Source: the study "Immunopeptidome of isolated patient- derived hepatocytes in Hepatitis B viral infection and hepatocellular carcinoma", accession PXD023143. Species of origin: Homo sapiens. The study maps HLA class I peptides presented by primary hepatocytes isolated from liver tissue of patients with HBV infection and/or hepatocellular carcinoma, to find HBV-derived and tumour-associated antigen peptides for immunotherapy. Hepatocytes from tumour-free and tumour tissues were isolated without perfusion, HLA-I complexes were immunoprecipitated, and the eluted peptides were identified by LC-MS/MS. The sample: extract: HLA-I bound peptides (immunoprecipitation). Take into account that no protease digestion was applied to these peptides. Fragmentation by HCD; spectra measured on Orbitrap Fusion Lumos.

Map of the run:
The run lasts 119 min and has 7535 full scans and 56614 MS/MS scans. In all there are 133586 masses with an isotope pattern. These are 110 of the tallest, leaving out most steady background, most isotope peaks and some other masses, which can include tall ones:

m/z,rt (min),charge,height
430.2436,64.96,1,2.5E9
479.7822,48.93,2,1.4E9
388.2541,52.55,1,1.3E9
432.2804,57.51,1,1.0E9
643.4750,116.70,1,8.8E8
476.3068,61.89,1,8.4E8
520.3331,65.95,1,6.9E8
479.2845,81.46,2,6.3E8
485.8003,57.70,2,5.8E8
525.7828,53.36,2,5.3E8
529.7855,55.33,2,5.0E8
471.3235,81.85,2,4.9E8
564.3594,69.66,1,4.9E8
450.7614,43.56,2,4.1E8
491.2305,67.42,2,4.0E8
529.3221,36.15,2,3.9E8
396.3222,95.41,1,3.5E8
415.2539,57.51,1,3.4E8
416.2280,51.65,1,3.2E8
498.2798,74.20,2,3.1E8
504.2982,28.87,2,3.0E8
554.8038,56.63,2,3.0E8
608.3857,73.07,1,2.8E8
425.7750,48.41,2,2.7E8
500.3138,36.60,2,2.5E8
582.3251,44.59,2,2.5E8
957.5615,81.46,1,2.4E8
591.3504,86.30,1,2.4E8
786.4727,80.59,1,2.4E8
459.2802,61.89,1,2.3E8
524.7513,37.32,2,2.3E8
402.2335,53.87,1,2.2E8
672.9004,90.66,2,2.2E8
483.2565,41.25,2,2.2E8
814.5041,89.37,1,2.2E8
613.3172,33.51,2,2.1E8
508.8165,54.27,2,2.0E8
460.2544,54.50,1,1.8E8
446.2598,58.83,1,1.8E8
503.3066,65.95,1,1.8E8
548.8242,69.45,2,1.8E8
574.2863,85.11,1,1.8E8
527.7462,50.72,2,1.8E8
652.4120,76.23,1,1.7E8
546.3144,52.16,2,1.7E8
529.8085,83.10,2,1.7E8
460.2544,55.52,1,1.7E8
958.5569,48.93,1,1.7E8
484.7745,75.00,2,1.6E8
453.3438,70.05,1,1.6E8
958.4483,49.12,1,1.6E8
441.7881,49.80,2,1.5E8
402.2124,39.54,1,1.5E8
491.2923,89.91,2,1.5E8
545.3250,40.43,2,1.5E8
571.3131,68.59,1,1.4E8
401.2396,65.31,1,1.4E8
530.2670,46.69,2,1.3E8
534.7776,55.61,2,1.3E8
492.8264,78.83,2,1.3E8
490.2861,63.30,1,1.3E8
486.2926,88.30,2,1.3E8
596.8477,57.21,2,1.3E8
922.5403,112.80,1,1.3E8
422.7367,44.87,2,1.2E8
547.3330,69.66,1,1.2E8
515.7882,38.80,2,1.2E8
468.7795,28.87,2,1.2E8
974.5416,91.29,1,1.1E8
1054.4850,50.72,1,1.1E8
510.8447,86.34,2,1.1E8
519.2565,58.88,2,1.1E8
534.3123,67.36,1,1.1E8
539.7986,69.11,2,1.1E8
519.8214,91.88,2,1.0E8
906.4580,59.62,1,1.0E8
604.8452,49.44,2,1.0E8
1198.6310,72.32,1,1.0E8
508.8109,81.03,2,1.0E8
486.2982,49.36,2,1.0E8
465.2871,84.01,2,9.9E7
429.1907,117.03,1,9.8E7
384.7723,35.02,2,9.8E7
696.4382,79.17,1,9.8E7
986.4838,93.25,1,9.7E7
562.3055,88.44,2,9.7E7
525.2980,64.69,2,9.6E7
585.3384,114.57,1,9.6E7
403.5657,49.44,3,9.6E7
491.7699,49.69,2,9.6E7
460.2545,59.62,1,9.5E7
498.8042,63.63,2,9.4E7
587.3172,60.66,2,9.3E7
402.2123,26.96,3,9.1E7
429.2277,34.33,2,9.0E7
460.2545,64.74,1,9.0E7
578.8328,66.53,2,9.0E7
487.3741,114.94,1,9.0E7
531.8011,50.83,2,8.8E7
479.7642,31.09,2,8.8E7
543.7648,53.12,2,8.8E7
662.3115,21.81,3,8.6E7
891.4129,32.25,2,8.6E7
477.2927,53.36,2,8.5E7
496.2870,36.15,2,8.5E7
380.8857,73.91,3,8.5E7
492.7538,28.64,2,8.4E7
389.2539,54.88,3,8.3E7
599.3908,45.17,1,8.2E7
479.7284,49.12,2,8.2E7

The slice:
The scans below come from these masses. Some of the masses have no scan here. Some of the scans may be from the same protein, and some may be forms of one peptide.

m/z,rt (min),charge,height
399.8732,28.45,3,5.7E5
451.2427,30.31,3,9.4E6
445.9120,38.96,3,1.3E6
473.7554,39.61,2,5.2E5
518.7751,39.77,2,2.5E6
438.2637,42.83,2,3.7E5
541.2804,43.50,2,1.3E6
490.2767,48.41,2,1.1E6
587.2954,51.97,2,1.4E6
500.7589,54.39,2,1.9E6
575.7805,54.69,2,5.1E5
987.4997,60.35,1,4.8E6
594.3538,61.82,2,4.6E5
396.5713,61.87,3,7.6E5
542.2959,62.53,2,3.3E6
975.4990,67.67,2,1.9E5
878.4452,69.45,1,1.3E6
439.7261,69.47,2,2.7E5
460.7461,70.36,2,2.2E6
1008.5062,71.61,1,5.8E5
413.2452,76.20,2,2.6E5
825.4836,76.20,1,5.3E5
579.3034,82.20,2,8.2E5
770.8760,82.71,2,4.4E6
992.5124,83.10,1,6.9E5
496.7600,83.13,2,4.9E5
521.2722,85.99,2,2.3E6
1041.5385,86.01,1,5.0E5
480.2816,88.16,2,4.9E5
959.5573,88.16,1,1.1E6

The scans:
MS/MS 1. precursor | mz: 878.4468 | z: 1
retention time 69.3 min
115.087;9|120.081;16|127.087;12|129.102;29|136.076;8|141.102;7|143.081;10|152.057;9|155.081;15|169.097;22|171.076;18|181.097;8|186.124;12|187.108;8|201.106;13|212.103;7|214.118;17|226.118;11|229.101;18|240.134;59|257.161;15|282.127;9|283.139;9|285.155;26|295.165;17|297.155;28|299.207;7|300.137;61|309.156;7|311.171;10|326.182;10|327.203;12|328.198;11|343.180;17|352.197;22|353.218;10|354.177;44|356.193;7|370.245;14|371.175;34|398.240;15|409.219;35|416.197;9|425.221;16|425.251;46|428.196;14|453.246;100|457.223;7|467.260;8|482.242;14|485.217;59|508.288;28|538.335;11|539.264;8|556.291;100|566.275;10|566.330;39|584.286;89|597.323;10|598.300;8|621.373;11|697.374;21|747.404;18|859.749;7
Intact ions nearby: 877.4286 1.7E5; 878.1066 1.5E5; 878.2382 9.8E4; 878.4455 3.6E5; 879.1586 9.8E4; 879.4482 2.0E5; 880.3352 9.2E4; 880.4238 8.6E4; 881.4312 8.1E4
Annotation: 295.165 is y2 | 747.404 is y8 | 229.101 is b2 | 300.137 is b3 | 371.175 is b4 | 428.196 is b5 | 485.217 is b6 | 584.286 is b7 | 697.374 is b8 | 566.275 is b7-H2O | 201.106 is a2 | 343.180 is a4 | 457.223 is a6 | 556.291 is a7 | 214.118 is int GGV | 240.134 is int PAA | 285.155 is int AGGV | 297.155 is int PAAG | 327.203 is int GGVL | 354.177 is int PAAGG | 453.246 is int PAAGGV | 136.076 is immonium Y
Best candidate: MPAAGGVLY
Estimated probability: 99%

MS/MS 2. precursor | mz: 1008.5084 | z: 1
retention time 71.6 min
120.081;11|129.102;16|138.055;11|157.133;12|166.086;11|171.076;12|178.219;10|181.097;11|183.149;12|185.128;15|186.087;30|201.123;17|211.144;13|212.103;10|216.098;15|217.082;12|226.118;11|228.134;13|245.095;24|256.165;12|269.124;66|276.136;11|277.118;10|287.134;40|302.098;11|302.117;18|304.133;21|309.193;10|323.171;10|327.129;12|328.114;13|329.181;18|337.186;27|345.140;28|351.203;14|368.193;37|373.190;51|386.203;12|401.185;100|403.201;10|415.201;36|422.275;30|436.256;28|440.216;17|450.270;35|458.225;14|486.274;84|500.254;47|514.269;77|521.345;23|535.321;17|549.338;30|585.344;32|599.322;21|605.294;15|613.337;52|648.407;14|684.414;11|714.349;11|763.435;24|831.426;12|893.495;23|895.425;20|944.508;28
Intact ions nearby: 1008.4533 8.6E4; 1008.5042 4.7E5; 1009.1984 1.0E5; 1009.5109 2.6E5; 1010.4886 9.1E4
Annotation: 895.425 is y8 | 211.144 is b2 | 415.201 is b4 | 514.269 is b5 | 613.337 is b6 | 831.426 is y8-CH4SO | 351.203 is b4-CH4SO | 450.270 is b5-CH4SO | 549.338 is b6-CH4SO | 648.407 is b7-CH4SO | 763.435 is b8-CH4SO | 183.149 is a2 | 486.274 is a5 | 585.344 is a6 | 944.508 is prec-CH4SO
Best candidate: LPM(+15.99)GVVVDY
Estimated probability: 90%

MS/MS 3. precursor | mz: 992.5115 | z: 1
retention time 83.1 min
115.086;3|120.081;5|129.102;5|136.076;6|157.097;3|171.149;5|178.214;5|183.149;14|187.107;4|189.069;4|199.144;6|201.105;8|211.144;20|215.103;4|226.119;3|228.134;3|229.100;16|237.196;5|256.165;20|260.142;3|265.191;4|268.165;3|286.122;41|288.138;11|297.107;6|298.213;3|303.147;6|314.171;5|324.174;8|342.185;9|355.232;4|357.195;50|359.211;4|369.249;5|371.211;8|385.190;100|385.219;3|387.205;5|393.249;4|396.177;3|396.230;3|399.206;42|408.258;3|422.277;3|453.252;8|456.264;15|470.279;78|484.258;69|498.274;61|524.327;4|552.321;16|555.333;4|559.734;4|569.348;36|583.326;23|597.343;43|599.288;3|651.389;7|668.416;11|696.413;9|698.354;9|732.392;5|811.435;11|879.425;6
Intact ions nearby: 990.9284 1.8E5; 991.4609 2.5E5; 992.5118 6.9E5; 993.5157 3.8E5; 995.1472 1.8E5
Against scan 2, the neutral mass is about 16.00 Da lighter. Recurring here: that scan's b2. Moved by the same mass: that scan's b4 to 399.206, b5 to 498.274, b6 to 597.343, y8 to 879.425.
Annotation: 297.107 is y2 | 396.177 is y3 | 879.425 is y8 | 211.144 is b2 | 342.185 is b3 | 399.206 is b4 | 498.274 is b5 | 597.343 is b6 | 696.413 is b7 | 811.435 is b8 | 183.149 is a2 | 371.211 is a4 | 470.279 is a5 | 569.348 is a6 | 668.416 is a7 | 256.165 is int GVV | 286.122 is int PMG | 288.138 is int MGV | 298.213 is int VVV | 314.171 is int VVD | 355.232 is int GVVV | 385.190 is int PMGV | 387.205 is int MGVV | 484.258 is int PMGVV | 583.326 is int PMGVVV | 136.076 is immonium Y
Best candidate: LPMGVVVDY
Estimated probability: 99%

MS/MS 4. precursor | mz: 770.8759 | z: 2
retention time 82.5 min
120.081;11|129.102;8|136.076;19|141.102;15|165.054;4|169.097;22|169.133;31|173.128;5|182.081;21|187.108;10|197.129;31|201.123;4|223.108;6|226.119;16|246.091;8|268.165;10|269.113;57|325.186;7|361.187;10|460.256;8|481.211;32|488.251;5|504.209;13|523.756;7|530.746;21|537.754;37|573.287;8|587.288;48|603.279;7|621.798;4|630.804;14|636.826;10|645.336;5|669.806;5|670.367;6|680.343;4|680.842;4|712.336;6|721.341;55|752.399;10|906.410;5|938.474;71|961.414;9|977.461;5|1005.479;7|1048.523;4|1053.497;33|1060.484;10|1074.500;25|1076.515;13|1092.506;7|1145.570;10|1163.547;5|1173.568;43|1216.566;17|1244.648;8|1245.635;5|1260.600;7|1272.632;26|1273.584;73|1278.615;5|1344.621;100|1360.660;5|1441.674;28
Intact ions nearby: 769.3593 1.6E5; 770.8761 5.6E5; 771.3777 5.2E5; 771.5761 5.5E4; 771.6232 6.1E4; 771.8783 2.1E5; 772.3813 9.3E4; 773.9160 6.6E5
Annotation: nothing assigned
Best candidate: not identified

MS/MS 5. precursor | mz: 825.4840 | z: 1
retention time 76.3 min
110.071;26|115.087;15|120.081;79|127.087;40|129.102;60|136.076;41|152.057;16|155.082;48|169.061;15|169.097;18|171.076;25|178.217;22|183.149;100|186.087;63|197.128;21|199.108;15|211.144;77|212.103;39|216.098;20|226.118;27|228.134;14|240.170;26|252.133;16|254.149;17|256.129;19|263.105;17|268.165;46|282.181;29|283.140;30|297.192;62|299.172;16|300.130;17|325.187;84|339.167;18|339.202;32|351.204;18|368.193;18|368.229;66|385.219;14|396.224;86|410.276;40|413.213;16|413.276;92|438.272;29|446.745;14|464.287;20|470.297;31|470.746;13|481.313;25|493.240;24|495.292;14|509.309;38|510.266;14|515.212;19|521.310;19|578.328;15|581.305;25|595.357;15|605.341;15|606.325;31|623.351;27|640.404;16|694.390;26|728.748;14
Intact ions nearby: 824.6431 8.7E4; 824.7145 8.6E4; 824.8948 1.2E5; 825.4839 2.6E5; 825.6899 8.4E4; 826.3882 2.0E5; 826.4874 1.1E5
Annotation: 413.276 is y4 | 470.297 is y5 | 640.404 is y7 | 186.087 is b2 | 299.172 is b3 | 413.213 is b5 | 510.266 is b6 | 623.351 is b7 | 694.390 is b8 | 339.167 is b4-NH3 | 493.240 is b6-NH3 | 605.341 is b7-H2O | 606.325 is b7-NH3 | 385.219 is a5 | 595.357 is a7
Best candidate: GQIGGPIAL
Estimated probability: 95%

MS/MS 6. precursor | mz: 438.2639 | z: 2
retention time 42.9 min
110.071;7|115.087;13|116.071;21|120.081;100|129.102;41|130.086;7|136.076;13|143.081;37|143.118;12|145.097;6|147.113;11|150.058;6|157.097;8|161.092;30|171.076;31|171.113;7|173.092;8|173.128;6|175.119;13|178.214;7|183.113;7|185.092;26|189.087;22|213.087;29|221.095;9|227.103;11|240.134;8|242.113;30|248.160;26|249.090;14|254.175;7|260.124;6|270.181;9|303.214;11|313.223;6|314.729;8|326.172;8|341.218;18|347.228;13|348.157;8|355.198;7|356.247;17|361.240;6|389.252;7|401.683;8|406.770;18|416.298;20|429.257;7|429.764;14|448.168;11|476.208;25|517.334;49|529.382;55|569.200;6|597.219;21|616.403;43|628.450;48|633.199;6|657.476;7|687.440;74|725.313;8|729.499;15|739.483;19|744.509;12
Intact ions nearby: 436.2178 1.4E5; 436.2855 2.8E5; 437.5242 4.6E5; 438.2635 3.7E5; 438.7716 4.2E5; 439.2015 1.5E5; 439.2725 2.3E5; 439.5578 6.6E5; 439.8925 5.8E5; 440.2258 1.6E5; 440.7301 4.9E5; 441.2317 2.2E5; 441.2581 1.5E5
Annotation: 147.113 is y1 | 248.160 is y2 | 347.228 is y3 | 517.334 is y5 | 616.403 is y6 | 687.440 is y7 | 189.087 is b2 | 260.124 is b3 | 129.102 is y1-H2O | 130.086 is y1-NH3 | 171.076 is b2-H2O | 242.113 is b3-H2O | 161.092 is a2 | 429.257 is prec-H2O(2+) | 270.181 is int VGL | 341.218 is int AVGL
Best candidate: STAVGLVTK
Estimated probability: 99%

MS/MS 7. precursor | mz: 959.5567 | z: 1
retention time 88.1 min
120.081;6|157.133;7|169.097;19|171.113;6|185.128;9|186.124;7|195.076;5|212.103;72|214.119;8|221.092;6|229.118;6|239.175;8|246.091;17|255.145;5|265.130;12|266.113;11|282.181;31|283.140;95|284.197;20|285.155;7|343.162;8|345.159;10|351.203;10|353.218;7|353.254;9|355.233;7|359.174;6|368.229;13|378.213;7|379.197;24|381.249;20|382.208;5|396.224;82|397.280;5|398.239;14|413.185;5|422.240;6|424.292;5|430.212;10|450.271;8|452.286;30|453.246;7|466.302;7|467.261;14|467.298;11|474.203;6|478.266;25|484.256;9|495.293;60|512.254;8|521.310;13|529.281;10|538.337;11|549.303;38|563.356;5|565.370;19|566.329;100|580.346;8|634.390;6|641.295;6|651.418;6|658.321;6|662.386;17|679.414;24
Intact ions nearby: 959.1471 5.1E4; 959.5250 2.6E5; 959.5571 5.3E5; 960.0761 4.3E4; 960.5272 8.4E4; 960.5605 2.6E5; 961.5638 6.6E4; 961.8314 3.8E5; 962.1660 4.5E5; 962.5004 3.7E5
Annotation: 212.103 is b2 | 283.140 is b3 | 396.224 is b4 | 495.293 is b5 | 566.329 is b6 | 679.414 is b7 | 378.213 is b4-H2O | 379.197 is b4-NH3 | 478.266 is b5-NH3 | 549.303 is b6-NH3 | 662.386 is b7-NH3 | 255.145 is a3 | 368.229 is a4 | 467.298 is a5 | 538.337 is a6 | 651.418 is a7 | 157.133 is int AI-CO | 169.097 is int PA | 171.113 is int VA | 185.128 is int AI | 282.181 is int PAI | 284.197 is int AIV | 355.233 is int AIVA | 381.249 is int PAIV | 397.280 is int IVAL | 452.286 is int PAIVA | 565.370 is int PAIVAL
Best candidate: NPAIVALVY
Estimated probability: 99%

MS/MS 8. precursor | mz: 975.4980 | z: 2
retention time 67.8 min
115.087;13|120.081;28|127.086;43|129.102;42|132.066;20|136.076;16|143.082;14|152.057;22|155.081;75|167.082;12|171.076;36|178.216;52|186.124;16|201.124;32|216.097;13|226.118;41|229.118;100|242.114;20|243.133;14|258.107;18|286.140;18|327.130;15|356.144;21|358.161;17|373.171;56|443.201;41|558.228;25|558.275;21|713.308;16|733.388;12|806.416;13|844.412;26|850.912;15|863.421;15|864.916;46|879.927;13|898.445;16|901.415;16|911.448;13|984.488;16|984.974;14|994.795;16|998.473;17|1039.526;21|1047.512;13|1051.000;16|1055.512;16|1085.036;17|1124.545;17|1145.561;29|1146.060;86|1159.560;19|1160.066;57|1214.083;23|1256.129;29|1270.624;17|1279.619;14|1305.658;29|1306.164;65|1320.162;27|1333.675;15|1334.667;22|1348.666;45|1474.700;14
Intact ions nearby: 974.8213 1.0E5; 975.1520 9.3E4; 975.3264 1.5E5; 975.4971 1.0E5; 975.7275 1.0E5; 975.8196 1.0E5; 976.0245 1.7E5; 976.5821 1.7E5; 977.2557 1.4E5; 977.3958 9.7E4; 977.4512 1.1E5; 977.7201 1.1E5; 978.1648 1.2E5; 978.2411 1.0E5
Annotation: nothing assigned
Best candidate: no reliable match

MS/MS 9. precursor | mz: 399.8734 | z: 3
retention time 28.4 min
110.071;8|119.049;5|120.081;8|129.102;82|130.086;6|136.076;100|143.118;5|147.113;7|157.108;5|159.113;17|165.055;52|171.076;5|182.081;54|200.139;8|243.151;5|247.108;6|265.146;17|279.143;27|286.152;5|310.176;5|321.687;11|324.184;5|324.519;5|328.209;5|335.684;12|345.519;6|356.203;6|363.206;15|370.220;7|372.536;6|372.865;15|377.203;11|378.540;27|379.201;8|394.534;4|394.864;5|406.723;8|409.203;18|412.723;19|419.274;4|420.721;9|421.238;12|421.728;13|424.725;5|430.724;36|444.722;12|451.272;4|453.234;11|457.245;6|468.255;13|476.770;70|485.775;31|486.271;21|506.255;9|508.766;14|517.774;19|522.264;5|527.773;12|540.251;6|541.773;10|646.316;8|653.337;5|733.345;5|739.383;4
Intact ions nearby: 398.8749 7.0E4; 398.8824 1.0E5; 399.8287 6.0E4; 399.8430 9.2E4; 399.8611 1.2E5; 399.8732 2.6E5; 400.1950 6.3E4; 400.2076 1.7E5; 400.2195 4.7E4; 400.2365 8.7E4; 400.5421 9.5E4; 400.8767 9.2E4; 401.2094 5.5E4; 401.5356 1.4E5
Annotation: 182.081 is y1 | 310.176 is y2 | 286.152 is b2 | 279.143 is b4(2+) | 335.684 is b5(2+) | 409.203 is b6(2+) | 444.722 is b7(2+) | 508.766 is b8(2+) | 363.206 is y3-H2O | 540.251 is b4-NH3 | 653.337 is b5-NH3 | 378.540 is prec-CH4SO(3+) | 136.076 is immonium Y
Best candidate: RERDLM(+15.99)AKY
Estimated probability: 99%

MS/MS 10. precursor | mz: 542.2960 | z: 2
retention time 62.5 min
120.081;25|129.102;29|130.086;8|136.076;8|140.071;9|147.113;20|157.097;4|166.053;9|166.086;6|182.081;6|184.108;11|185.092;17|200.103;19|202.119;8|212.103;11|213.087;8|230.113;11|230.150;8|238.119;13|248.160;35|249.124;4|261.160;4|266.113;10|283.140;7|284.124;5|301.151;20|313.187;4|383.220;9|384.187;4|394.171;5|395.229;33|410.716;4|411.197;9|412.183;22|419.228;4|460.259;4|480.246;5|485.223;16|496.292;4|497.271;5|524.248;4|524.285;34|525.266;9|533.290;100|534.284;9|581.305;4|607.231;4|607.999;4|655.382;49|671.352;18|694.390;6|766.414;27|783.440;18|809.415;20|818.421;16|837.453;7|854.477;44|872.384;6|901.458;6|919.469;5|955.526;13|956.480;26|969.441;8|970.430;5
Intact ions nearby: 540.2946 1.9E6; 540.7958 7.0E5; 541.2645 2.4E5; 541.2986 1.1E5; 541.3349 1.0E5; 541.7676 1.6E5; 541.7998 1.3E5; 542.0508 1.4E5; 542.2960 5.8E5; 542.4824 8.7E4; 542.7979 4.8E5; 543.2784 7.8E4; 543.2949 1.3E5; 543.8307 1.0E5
Annotation: 147.113 is y1 | 248.160 is y2 | 395.229 is y3 | 655.382 is y5 | 783.440 is y6 | 854.477 is y7 | 955.526 is y8 | 230.113 is b2 | 301.151 is b3 | 129.102 is y1-H2O | 130.086 is y1-NH3 | 230.150 is y2-H2O | 766.414 is y6-NH3 | 383.220 is y6-H2O(2+) | 837.453 is y7-NH3 | 419.228 is y7-NH3(2+) | 212.103 is b2-H2O | 213.087 is b2-NH3 | 283.140 is b3-H2O | 284.124 is b3-NH3 | 411.197 is b4-H2O | 412.183 is b4-NH3 | 524.285 is b5-H2O | 525.266 is b5-NH3 | 671.352 is b6-H2O | 818.421 is b7-H2O | 919.469 is b8-H2O | 202.119 is a2 | 533.290 is prec-H2O(2+) | 200.103 is int AQ | 249.124 is int FT | 261.160 is int IF | 313.187 is int AQI | 460.259 is int AQIF | 120.081 is immonium F
Best candidate: QTAQIFFTK
Estimated probability: 99%

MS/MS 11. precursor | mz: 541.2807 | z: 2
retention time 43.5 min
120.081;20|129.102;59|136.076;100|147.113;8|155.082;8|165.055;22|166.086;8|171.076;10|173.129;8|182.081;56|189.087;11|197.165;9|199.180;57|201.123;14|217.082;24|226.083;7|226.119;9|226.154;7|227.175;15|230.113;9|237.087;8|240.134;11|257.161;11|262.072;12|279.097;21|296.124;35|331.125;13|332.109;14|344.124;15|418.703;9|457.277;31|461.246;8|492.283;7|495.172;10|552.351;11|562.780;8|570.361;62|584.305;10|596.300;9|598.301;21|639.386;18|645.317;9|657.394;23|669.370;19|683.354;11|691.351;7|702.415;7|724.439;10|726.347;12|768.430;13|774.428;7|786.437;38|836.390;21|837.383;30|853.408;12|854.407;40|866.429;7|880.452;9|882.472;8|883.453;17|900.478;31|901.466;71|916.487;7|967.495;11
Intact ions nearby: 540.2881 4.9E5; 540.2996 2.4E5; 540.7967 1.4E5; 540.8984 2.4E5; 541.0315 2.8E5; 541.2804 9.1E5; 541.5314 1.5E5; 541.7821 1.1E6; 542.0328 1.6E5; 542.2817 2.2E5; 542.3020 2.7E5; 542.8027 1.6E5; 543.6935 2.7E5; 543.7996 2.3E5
Annotation: 182.081 is y1 | 296.124 is y2 | 257.161 is b2 | 457.277 is b4 | 570.361 is b5 | 657.394 is b6 | 786.437 is b7 | 900.478 is b8 | 279.097 is y2-NH3 | 495.172 is y4-NH3 | 240.134 is b2-NH3 | 552.351 is b5-H2O | 639.386 is b6-H2O | 768.430 is b7-H2O | 882.472 is b8-H2O | 883.453 is b8-NH3 | 173.129 is int TV-CO | 189.087 is int SE-CO | 201.123 is int TV | 217.082 is int SE | 230.113 is int QT | 331.125 is int SEN | 136.076 is immonium Y
Best candidate: KQTVISENY
Estimated probability: 99%

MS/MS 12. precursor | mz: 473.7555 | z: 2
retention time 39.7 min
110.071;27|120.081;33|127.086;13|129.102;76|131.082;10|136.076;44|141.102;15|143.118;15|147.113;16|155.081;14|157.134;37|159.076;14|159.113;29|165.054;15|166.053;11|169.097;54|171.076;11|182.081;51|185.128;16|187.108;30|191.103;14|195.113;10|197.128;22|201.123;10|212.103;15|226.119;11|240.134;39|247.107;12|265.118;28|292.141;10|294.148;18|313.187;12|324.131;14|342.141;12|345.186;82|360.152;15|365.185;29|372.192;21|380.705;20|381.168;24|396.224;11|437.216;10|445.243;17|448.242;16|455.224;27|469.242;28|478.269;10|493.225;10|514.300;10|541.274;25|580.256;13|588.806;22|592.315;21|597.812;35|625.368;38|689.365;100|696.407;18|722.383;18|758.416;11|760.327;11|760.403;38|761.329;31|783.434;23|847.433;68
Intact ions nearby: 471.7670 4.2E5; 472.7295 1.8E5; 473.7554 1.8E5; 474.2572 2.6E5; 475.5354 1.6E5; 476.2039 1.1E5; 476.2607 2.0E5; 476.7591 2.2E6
Annotation: 147.113 is y1 | 294.148 is y2 | 365.185 is y3 | 478.269 is y4 | 592.315 is y5 | 689.365 is y6 | 345.186 is y6(2+) | 760.403 is y7 | 380.705 is y7(2+) | 847.433 is y8 | 187.108 is b2 | 469.242 is b5 | 129.102 is y1-H2O | 625.368 is y6-CH4SO | 313.187 is y6-CH4SO(2+) | 696.407 is y7-CH4SO | 372.192 is y7-NH3(2+) | 783.434 is y8-CH4SO | 169.097 is b2-H2O | 240.134 is b3-H2O | 159.113 is a2 | 396.224 is int APNI
Best candidate: VSAPNIAM(+15.99)K
Estimated probability: 99%

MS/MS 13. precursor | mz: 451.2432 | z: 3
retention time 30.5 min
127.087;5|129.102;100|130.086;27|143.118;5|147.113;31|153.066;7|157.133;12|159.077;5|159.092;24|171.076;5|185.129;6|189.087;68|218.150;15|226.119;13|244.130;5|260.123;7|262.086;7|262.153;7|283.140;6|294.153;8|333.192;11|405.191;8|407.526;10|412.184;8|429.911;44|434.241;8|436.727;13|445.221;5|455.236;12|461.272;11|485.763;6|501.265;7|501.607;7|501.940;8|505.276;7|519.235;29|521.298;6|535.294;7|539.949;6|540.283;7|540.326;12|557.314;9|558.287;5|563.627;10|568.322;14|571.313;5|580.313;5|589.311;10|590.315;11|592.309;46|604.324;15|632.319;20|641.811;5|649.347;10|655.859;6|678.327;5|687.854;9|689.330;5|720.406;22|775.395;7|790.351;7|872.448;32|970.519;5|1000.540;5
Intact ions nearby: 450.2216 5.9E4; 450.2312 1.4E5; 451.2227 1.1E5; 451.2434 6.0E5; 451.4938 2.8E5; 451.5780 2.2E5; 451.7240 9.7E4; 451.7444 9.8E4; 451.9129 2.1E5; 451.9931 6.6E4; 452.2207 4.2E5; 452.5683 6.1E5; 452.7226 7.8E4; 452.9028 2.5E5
Annotation: 147.113 is y1 | 333.192 is y2 | 434.241 is y3 | 505.276 is y4 | 592.309 is y5 | 720.406 is y6 | 405.191 is b3 | 519.235 is b4 | 260.123 is b4(2+) | 632.319 is b5 | 129.102 is y1-H2O | 130.086 is y1-NH3 | 589.311 is y10-H2O(2+) | 455.236 is b4-CH4SO | 568.322 is b5-CH4SO | 501.265 is b9-H2O(2+) | 604.324 is a5 | 429.911 is prec-CH4SO(3+) | 159.092 is immonium W
Best candidate: RTM(+15.99)NIKSATWK
Estimated probability: 99%

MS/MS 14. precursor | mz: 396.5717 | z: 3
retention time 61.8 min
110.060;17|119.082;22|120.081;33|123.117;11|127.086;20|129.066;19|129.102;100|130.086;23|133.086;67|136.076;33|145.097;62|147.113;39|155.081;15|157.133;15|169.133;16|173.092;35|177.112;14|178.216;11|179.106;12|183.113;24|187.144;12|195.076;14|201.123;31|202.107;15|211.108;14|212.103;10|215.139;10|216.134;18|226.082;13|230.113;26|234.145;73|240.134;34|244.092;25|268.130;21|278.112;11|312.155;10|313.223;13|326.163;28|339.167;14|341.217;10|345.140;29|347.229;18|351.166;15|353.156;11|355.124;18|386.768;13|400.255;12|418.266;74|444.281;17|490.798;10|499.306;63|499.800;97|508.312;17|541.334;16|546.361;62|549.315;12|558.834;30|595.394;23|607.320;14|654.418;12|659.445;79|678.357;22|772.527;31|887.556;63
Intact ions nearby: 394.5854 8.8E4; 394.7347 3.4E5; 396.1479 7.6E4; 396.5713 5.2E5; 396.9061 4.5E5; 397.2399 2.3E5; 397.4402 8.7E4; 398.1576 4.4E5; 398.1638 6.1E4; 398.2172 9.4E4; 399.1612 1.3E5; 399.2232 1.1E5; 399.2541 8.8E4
Annotation: 147.113 is y1 | 234.145 is y2 | 347.229 is y3 | 418.266 is y4 | 546.361 is y5 | 659.445 is y6 | 772.527 is y7 | 386.768 is y7(2+) | 887.556 is y8 | 444.281 is y8(2+) | 508.312 is y9(2+) | 558.834 is y10(2+) | 173.092 is b2 | 129.102 is y1-H2O | 130.086 is y1-NH3 | 216.134 is y2-H2O | 400.255 is y4-H2O | 201.123 is y4-NH3(2+) | 499.306 is y9-H2O(2+) | 499.800 is y9-NH3(2+) | 155.081 is b2-H2O | 145.097 is a2 | 212.103 is int TQ-H2O | 230.113 is int TQ | 244.092 is int QD | 313.223 is int LKA | 345.140 is int TQD
Best candidate: ATQDILKALSK
Estimated probability: 99%

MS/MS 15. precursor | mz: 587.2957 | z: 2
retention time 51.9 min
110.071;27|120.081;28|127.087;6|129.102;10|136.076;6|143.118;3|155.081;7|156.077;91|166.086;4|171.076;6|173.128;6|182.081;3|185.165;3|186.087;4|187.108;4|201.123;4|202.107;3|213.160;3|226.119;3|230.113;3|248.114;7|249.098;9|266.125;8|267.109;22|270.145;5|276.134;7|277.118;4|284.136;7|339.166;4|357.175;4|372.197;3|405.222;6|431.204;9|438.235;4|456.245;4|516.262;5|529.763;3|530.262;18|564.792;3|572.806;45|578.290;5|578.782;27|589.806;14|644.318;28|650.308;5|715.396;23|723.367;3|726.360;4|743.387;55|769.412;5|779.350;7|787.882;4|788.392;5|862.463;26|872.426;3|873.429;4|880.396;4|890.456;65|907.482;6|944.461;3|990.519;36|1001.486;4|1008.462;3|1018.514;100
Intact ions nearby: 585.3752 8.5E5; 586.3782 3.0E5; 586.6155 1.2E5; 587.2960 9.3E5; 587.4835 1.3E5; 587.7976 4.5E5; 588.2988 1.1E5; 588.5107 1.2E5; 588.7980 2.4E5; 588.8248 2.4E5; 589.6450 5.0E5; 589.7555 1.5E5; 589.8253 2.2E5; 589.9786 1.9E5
Annotation: 156.077 is y1 | 284.136 is y2 | 431.204 is y3 | 644.318 is b5 | 743.387 is b6 | 372.197 is b6(2+) | 890.456 is b7 | 1018.514 is b8 | 266.125 is y2-H2O | 267.109 is y2-NH3 | 726.360 is b6-NH3 | 873.429 is b7-NH3 | 1001.486 is b8-NH3 | 715.396 is a6 | 862.463 is a7 | 990.519 is a8 | 578.290 is prec-H2O(2+) | 578.782 is prec-NH3(2+) | 276.134 is int FQ | 110.071 is immonium H | 120.081 is immonium F
Best candidate: RIMENVFQH
Estimated probability: 99%
Probable co-eluting peptide: RQFM(+15.99)AETQF [z=2] - 166.086 is y1 | 650.308 is b5 | 779.350 is b6 | 880.396 is b7 | 1008.462 is b8

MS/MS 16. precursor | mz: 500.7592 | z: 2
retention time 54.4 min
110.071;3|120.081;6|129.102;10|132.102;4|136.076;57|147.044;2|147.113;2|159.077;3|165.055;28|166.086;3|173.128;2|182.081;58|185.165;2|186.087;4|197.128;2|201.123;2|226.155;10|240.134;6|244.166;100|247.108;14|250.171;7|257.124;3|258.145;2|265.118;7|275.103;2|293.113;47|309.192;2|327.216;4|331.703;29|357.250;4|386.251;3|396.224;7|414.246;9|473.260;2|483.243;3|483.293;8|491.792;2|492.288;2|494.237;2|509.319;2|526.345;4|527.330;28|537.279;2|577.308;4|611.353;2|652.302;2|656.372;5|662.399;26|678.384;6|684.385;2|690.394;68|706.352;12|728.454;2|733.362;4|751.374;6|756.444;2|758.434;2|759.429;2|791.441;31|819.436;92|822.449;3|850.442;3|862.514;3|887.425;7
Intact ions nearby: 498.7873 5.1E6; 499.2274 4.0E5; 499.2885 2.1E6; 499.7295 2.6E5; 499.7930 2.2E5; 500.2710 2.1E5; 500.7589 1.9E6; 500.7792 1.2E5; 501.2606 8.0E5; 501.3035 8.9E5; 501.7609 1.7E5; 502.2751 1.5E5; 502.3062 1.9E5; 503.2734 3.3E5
Annotation: 182.081 is y1 | 887.425 is y7 | 327.216 is b3 | 414.246 is b4 | 527.330 is b5 | 690.394 is b6 | 819.436 is b7 | 293.113 is y2-H2O | 509.319 is b5-H2O | 386.251 is a4 | 662.399 is a6 | 791.441 is a7 | 173.128 is int SI-CO | 201.123 is int SI | 136.076 is immonium Y
Best candidate: LGRSIYEY
Estimated probability: 99%

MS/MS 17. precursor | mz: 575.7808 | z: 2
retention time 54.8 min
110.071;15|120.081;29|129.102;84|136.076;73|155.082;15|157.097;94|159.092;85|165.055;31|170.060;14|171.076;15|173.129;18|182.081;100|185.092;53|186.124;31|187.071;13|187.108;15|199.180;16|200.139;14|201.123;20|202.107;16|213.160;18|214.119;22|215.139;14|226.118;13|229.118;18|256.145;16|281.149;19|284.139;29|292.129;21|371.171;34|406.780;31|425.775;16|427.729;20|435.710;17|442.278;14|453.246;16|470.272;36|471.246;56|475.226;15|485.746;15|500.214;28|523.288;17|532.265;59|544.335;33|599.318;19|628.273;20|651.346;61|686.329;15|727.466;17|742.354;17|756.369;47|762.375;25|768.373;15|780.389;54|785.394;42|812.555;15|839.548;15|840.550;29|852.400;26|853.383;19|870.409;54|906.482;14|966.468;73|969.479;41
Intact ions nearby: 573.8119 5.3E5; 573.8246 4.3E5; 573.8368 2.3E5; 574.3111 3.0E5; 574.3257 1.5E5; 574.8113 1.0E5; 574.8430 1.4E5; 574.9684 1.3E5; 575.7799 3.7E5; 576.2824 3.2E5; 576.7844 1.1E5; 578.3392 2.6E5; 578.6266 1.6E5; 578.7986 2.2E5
Annotation: 182.081 is y1 | 281.149 is y2 | 523.288 is y4 | 651.346 is y6 | 780.389 is y7 | 966.468 is y8 | 532.265 is y9(2+) | 185.092 is b2 | 371.171 is b3 | 500.214 is b4 | 628.273 is b6 | 756.369 is b7 | 870.409 is b8 | 435.710 is b8(2+) | 969.479 is b9 | 762.375 is y7-H2O | 475.226 is y8-NH3(2+) | 852.400 is b8-H2O | 853.383 is b8-NH3 | 157.097 is a2 | 186.124 is int NV-CO | 187.071 is int EG | 200.139 is int AK | 214.119 is int NV | 256.145 is int PW-CO | 284.139 is int PW | 136.076 is immonium Y | 159.092 is immonium W
Best candidate: SPWEGAKNVY
Estimated probability: 99%

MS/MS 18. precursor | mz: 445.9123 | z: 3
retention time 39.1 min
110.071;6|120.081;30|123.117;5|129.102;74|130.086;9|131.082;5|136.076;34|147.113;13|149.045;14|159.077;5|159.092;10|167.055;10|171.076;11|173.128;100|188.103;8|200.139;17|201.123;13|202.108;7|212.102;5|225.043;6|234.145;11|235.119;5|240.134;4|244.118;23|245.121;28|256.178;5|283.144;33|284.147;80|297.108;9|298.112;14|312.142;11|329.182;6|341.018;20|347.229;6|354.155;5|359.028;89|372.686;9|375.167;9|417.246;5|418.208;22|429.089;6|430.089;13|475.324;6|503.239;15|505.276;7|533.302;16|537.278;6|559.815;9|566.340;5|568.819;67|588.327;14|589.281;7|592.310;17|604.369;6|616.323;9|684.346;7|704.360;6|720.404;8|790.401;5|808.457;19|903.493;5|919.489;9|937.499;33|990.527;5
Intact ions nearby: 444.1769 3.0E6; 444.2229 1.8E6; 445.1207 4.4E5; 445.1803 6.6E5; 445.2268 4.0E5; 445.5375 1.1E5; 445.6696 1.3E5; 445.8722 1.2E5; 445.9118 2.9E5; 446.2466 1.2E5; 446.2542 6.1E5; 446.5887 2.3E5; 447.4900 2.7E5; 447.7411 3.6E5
Relative to scan 13, this peptide measures about 15.99 Da lighter. Shared peaks include scan 13's y1, y4, y5 and y6. Moved by the same mass: scan 13's b4 to 503.239, b5 to 616.323.
Annotation: 147.113 is y1 | 505.276 is y4 | 592.310 is y5 | 720.404 is y6 | 417.246 is y7(2+) | 503.239 is b4 | 616.323 is b5 | 129.102 is y1-H2O | 130.086 is y1-NH3 | 588.327 is a5 | 159.092 is immonium W
Best candidate: RTMNIKSATWK
Estimated probability: 90%

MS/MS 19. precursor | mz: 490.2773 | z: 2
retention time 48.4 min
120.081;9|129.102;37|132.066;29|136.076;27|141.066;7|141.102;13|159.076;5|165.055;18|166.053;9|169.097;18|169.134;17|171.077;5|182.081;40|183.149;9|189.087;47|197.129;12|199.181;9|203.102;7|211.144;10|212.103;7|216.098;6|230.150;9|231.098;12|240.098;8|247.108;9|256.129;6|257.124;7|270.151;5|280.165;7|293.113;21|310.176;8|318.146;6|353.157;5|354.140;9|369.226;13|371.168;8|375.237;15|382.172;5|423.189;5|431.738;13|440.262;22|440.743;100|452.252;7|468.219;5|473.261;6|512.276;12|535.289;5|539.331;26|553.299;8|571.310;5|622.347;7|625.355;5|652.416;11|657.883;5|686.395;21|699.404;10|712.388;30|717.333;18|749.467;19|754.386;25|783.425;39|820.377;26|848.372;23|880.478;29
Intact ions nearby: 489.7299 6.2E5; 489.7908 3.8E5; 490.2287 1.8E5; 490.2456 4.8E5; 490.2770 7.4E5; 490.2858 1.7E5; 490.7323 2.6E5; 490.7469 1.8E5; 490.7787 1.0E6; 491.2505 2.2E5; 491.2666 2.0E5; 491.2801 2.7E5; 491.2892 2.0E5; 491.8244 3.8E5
Annotation: 182.081 is y1 | 310.176 is y2 | 512.276 is y4 | 625.355 is y5 | 712.388 is y6 | 783.425 is y7 | 880.478 is y8 | 440.743 is y8(2+) | 197.129 is b2 | 431.738 is y8-H2O(2+) | 169.134 is a2 | 256.129 is int PAS | 571.310 is int PASLTT | 136.076 is immonium Y
Best candidate: VPASLTTKY
Estimated probability: 99%

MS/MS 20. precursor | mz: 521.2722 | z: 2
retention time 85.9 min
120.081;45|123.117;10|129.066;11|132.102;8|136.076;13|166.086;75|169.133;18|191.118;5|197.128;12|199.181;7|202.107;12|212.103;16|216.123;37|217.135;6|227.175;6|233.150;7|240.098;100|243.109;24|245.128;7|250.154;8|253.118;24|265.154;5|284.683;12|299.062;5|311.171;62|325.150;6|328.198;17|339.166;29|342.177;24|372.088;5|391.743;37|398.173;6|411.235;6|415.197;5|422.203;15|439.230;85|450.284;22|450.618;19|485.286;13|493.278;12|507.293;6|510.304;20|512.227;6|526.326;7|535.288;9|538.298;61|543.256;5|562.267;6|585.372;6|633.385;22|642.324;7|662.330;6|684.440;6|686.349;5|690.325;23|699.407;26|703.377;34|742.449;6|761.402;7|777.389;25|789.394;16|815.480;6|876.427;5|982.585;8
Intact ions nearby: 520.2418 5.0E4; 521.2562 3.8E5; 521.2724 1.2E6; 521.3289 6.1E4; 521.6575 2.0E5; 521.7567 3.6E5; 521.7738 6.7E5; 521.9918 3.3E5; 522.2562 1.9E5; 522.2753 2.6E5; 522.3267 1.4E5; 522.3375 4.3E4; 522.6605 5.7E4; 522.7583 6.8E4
Annotation: 166.086 is y1 | 265.154 is y2 | 703.377 is y6 | 240.098 is b2 | 339.166 is b3 | 535.288 is b5 | 777.389 is b7 | 686.349 is y6-NH3 | 212.103 is a2 | 311.171 is a3 | 507.293 is a5 | 342.177 is int VNQ | 439.230 is int PVNQ | 538.298 is int PVNQV | 120.081 is immonium F
Best candidate: (-17.03)-QQVPVNQVF
Estimated probability: 99%

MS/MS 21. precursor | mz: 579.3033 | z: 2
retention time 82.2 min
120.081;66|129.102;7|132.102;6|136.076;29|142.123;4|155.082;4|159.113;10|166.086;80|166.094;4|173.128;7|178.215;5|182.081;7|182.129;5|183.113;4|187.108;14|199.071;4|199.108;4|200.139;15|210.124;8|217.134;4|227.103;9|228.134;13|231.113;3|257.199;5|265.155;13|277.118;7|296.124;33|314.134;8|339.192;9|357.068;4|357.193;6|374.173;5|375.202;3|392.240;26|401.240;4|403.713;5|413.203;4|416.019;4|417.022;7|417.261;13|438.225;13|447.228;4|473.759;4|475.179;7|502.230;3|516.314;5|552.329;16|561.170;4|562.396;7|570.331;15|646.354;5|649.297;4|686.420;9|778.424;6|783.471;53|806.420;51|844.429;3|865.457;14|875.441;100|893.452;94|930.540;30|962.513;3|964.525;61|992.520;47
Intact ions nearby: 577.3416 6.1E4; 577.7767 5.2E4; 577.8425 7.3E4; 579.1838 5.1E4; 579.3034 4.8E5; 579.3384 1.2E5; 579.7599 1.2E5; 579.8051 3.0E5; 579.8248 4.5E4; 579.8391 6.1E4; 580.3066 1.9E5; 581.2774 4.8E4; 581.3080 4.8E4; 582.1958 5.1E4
Annotation: 166.086 is y1 | 265.155 is y2 | 417.261 is b3 | 339.192 is b5(2+) | 806.420 is b6 | 403.713 is b6(2+) | 893.452 is b7 | 447.228 is b7(2+) | 992.520 is b8 | 875.441 is b7-H2O | 438.225 is b7-H2O(2+) | 778.424 is a6 | 865.457 is a7 | 964.525 is a8 | 159.113 is int SV-CO | 187.108 is int SV | 199.108 is int PE-CO | 227.103 is int PE | 296.124 is int PES-H2O | 314.134 is int PES | 413.203 is int PESV | 120.081 is immonium F | 136.076 is immonium Y
Best candidate: RLFYPESVF
Estimated probability: 85%
Probable co-eluting peptide: QVFPGLLERV [z=2] - 228.134 is b2 | 375.202 is b3 | 516.314 is y4 | 686.420 is y6 | 783.471 is y7 | 930.540 is y8

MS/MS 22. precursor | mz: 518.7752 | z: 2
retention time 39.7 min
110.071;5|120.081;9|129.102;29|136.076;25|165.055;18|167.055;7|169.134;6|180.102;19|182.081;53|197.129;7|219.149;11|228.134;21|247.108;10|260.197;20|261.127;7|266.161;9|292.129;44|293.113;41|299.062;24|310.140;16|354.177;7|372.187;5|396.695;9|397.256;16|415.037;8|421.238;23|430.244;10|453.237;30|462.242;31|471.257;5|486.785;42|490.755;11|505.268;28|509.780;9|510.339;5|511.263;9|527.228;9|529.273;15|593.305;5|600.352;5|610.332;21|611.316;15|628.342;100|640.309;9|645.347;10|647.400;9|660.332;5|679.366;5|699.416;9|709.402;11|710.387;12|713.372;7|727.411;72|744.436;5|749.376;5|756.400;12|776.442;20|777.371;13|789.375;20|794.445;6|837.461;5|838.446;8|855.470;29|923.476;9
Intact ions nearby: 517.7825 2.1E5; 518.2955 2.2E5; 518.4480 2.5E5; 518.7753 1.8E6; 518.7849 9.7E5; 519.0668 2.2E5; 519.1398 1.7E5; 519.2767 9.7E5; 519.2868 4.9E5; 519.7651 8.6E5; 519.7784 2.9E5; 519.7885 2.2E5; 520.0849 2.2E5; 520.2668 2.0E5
Annotation: 182.081 is y1 | 310.140 is y2 | 529.273 is b5 | 628.342 is b6 | 727.411 is b7 | 855.470 is b8 | 292.129 is y2-H2O | 293.113 is y2-NH3 | 354.177 is b3-NH3 | 511.263 is b5-H2O | 610.332 is b6-H2O | 611.316 is b6-NH3 | 709.402 is b7-H2O | 710.387 is b7-NH3 | 837.461 is b8-H2O | 838.446 is b8-NH3 | 699.416 is a7 | 228.134 is int VQ | 372.187 is int NGTV | 136.076 is immonium Y
Best candidate: KQNGTVVQY
Estimated probability: 99%

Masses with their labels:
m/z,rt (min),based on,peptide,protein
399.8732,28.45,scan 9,RERDLM(+15.99)AKY,TBC1D2B
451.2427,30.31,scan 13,RTM(+15.99)NIKSATWK,HIF1A
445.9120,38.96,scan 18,RTMNIKSATWK,HIF1A
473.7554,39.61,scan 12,VSAPNIAM(+15.99)K,NUP214
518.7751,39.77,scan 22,KQNGTVVQY,NUP214
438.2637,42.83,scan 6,STAVGLVTK,ASH1L
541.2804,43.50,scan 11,KQTVISENY,DOCK2
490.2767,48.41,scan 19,VPASLTTKY,UBN1 (or a close relative)
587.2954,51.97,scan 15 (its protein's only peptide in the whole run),RIMENVFQH,TUT7 (rests on one peptide)
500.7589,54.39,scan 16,LGRSIYEY,HIF1A
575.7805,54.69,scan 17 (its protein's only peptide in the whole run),SPWEGAKNVY,ZNF597 (rests on one peptide)
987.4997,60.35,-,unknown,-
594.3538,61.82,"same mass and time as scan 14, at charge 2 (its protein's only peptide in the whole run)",ATQDILKALSK,MECOM (rests on one peptide)
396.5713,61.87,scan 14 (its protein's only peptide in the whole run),ATQDILKALSK,MECOM (rests on one peptide)
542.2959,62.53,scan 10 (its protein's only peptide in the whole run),QTAQIFFTK,SPRYD3 (rests on one peptide)
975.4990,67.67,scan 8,unknown,-
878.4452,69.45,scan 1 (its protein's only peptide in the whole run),MPAAGGVLY,HGS (rests on one peptide)
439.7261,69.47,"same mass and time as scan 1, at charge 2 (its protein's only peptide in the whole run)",MPAAGGVLY,HGS (rests on one peptide)
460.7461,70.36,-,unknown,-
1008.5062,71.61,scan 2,LPM(+15.99)GVVVDY,NUP214
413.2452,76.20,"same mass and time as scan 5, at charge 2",GQIGGPIAL,UBN1
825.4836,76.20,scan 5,GQIGGPIAL,UBN1
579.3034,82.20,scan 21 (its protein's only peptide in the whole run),RLFYPESVF,ST3GAL6 (rests on one peptide)
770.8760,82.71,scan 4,unknown,-
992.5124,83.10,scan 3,LPMGVVVDY,NUP214
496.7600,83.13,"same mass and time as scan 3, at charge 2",LPMGVVVDY,NUP214
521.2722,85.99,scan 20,(-17.03)-QQVPVNQVF,RPL3
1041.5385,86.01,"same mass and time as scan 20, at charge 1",(-17.03)-QQVPVNQVF,RPL3
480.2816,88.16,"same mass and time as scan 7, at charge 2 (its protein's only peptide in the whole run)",NPAIVALVY,PPP2R5E (rests on one peptide)
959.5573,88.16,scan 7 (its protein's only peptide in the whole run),NPAIVALVY,PPP2R5E (rests on one peptide)

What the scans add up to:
- Scans 2, 3, 12 and 22: 3 peptides of Nuclear pore complex protein Nup214 (NUP214, P35658). These scans cover residues 211-219, 361-369 and 565-573 of its 2090 residues.
- Scans 5 and 19: 2 peptides of Ubinuclein-1 (UBN1, Q9NPG3). These scans cover residues 149-157 and 615-623 of its 1134 residues. 1 of the peptides could also come from a close relative.
- Scans 13, 16 and 18: 2 peptides of Hypoxia-inducible factor 1-alpha (HIF1A, Q16665). These scans cover residues 180-190 and 271-278 of its 826 residues.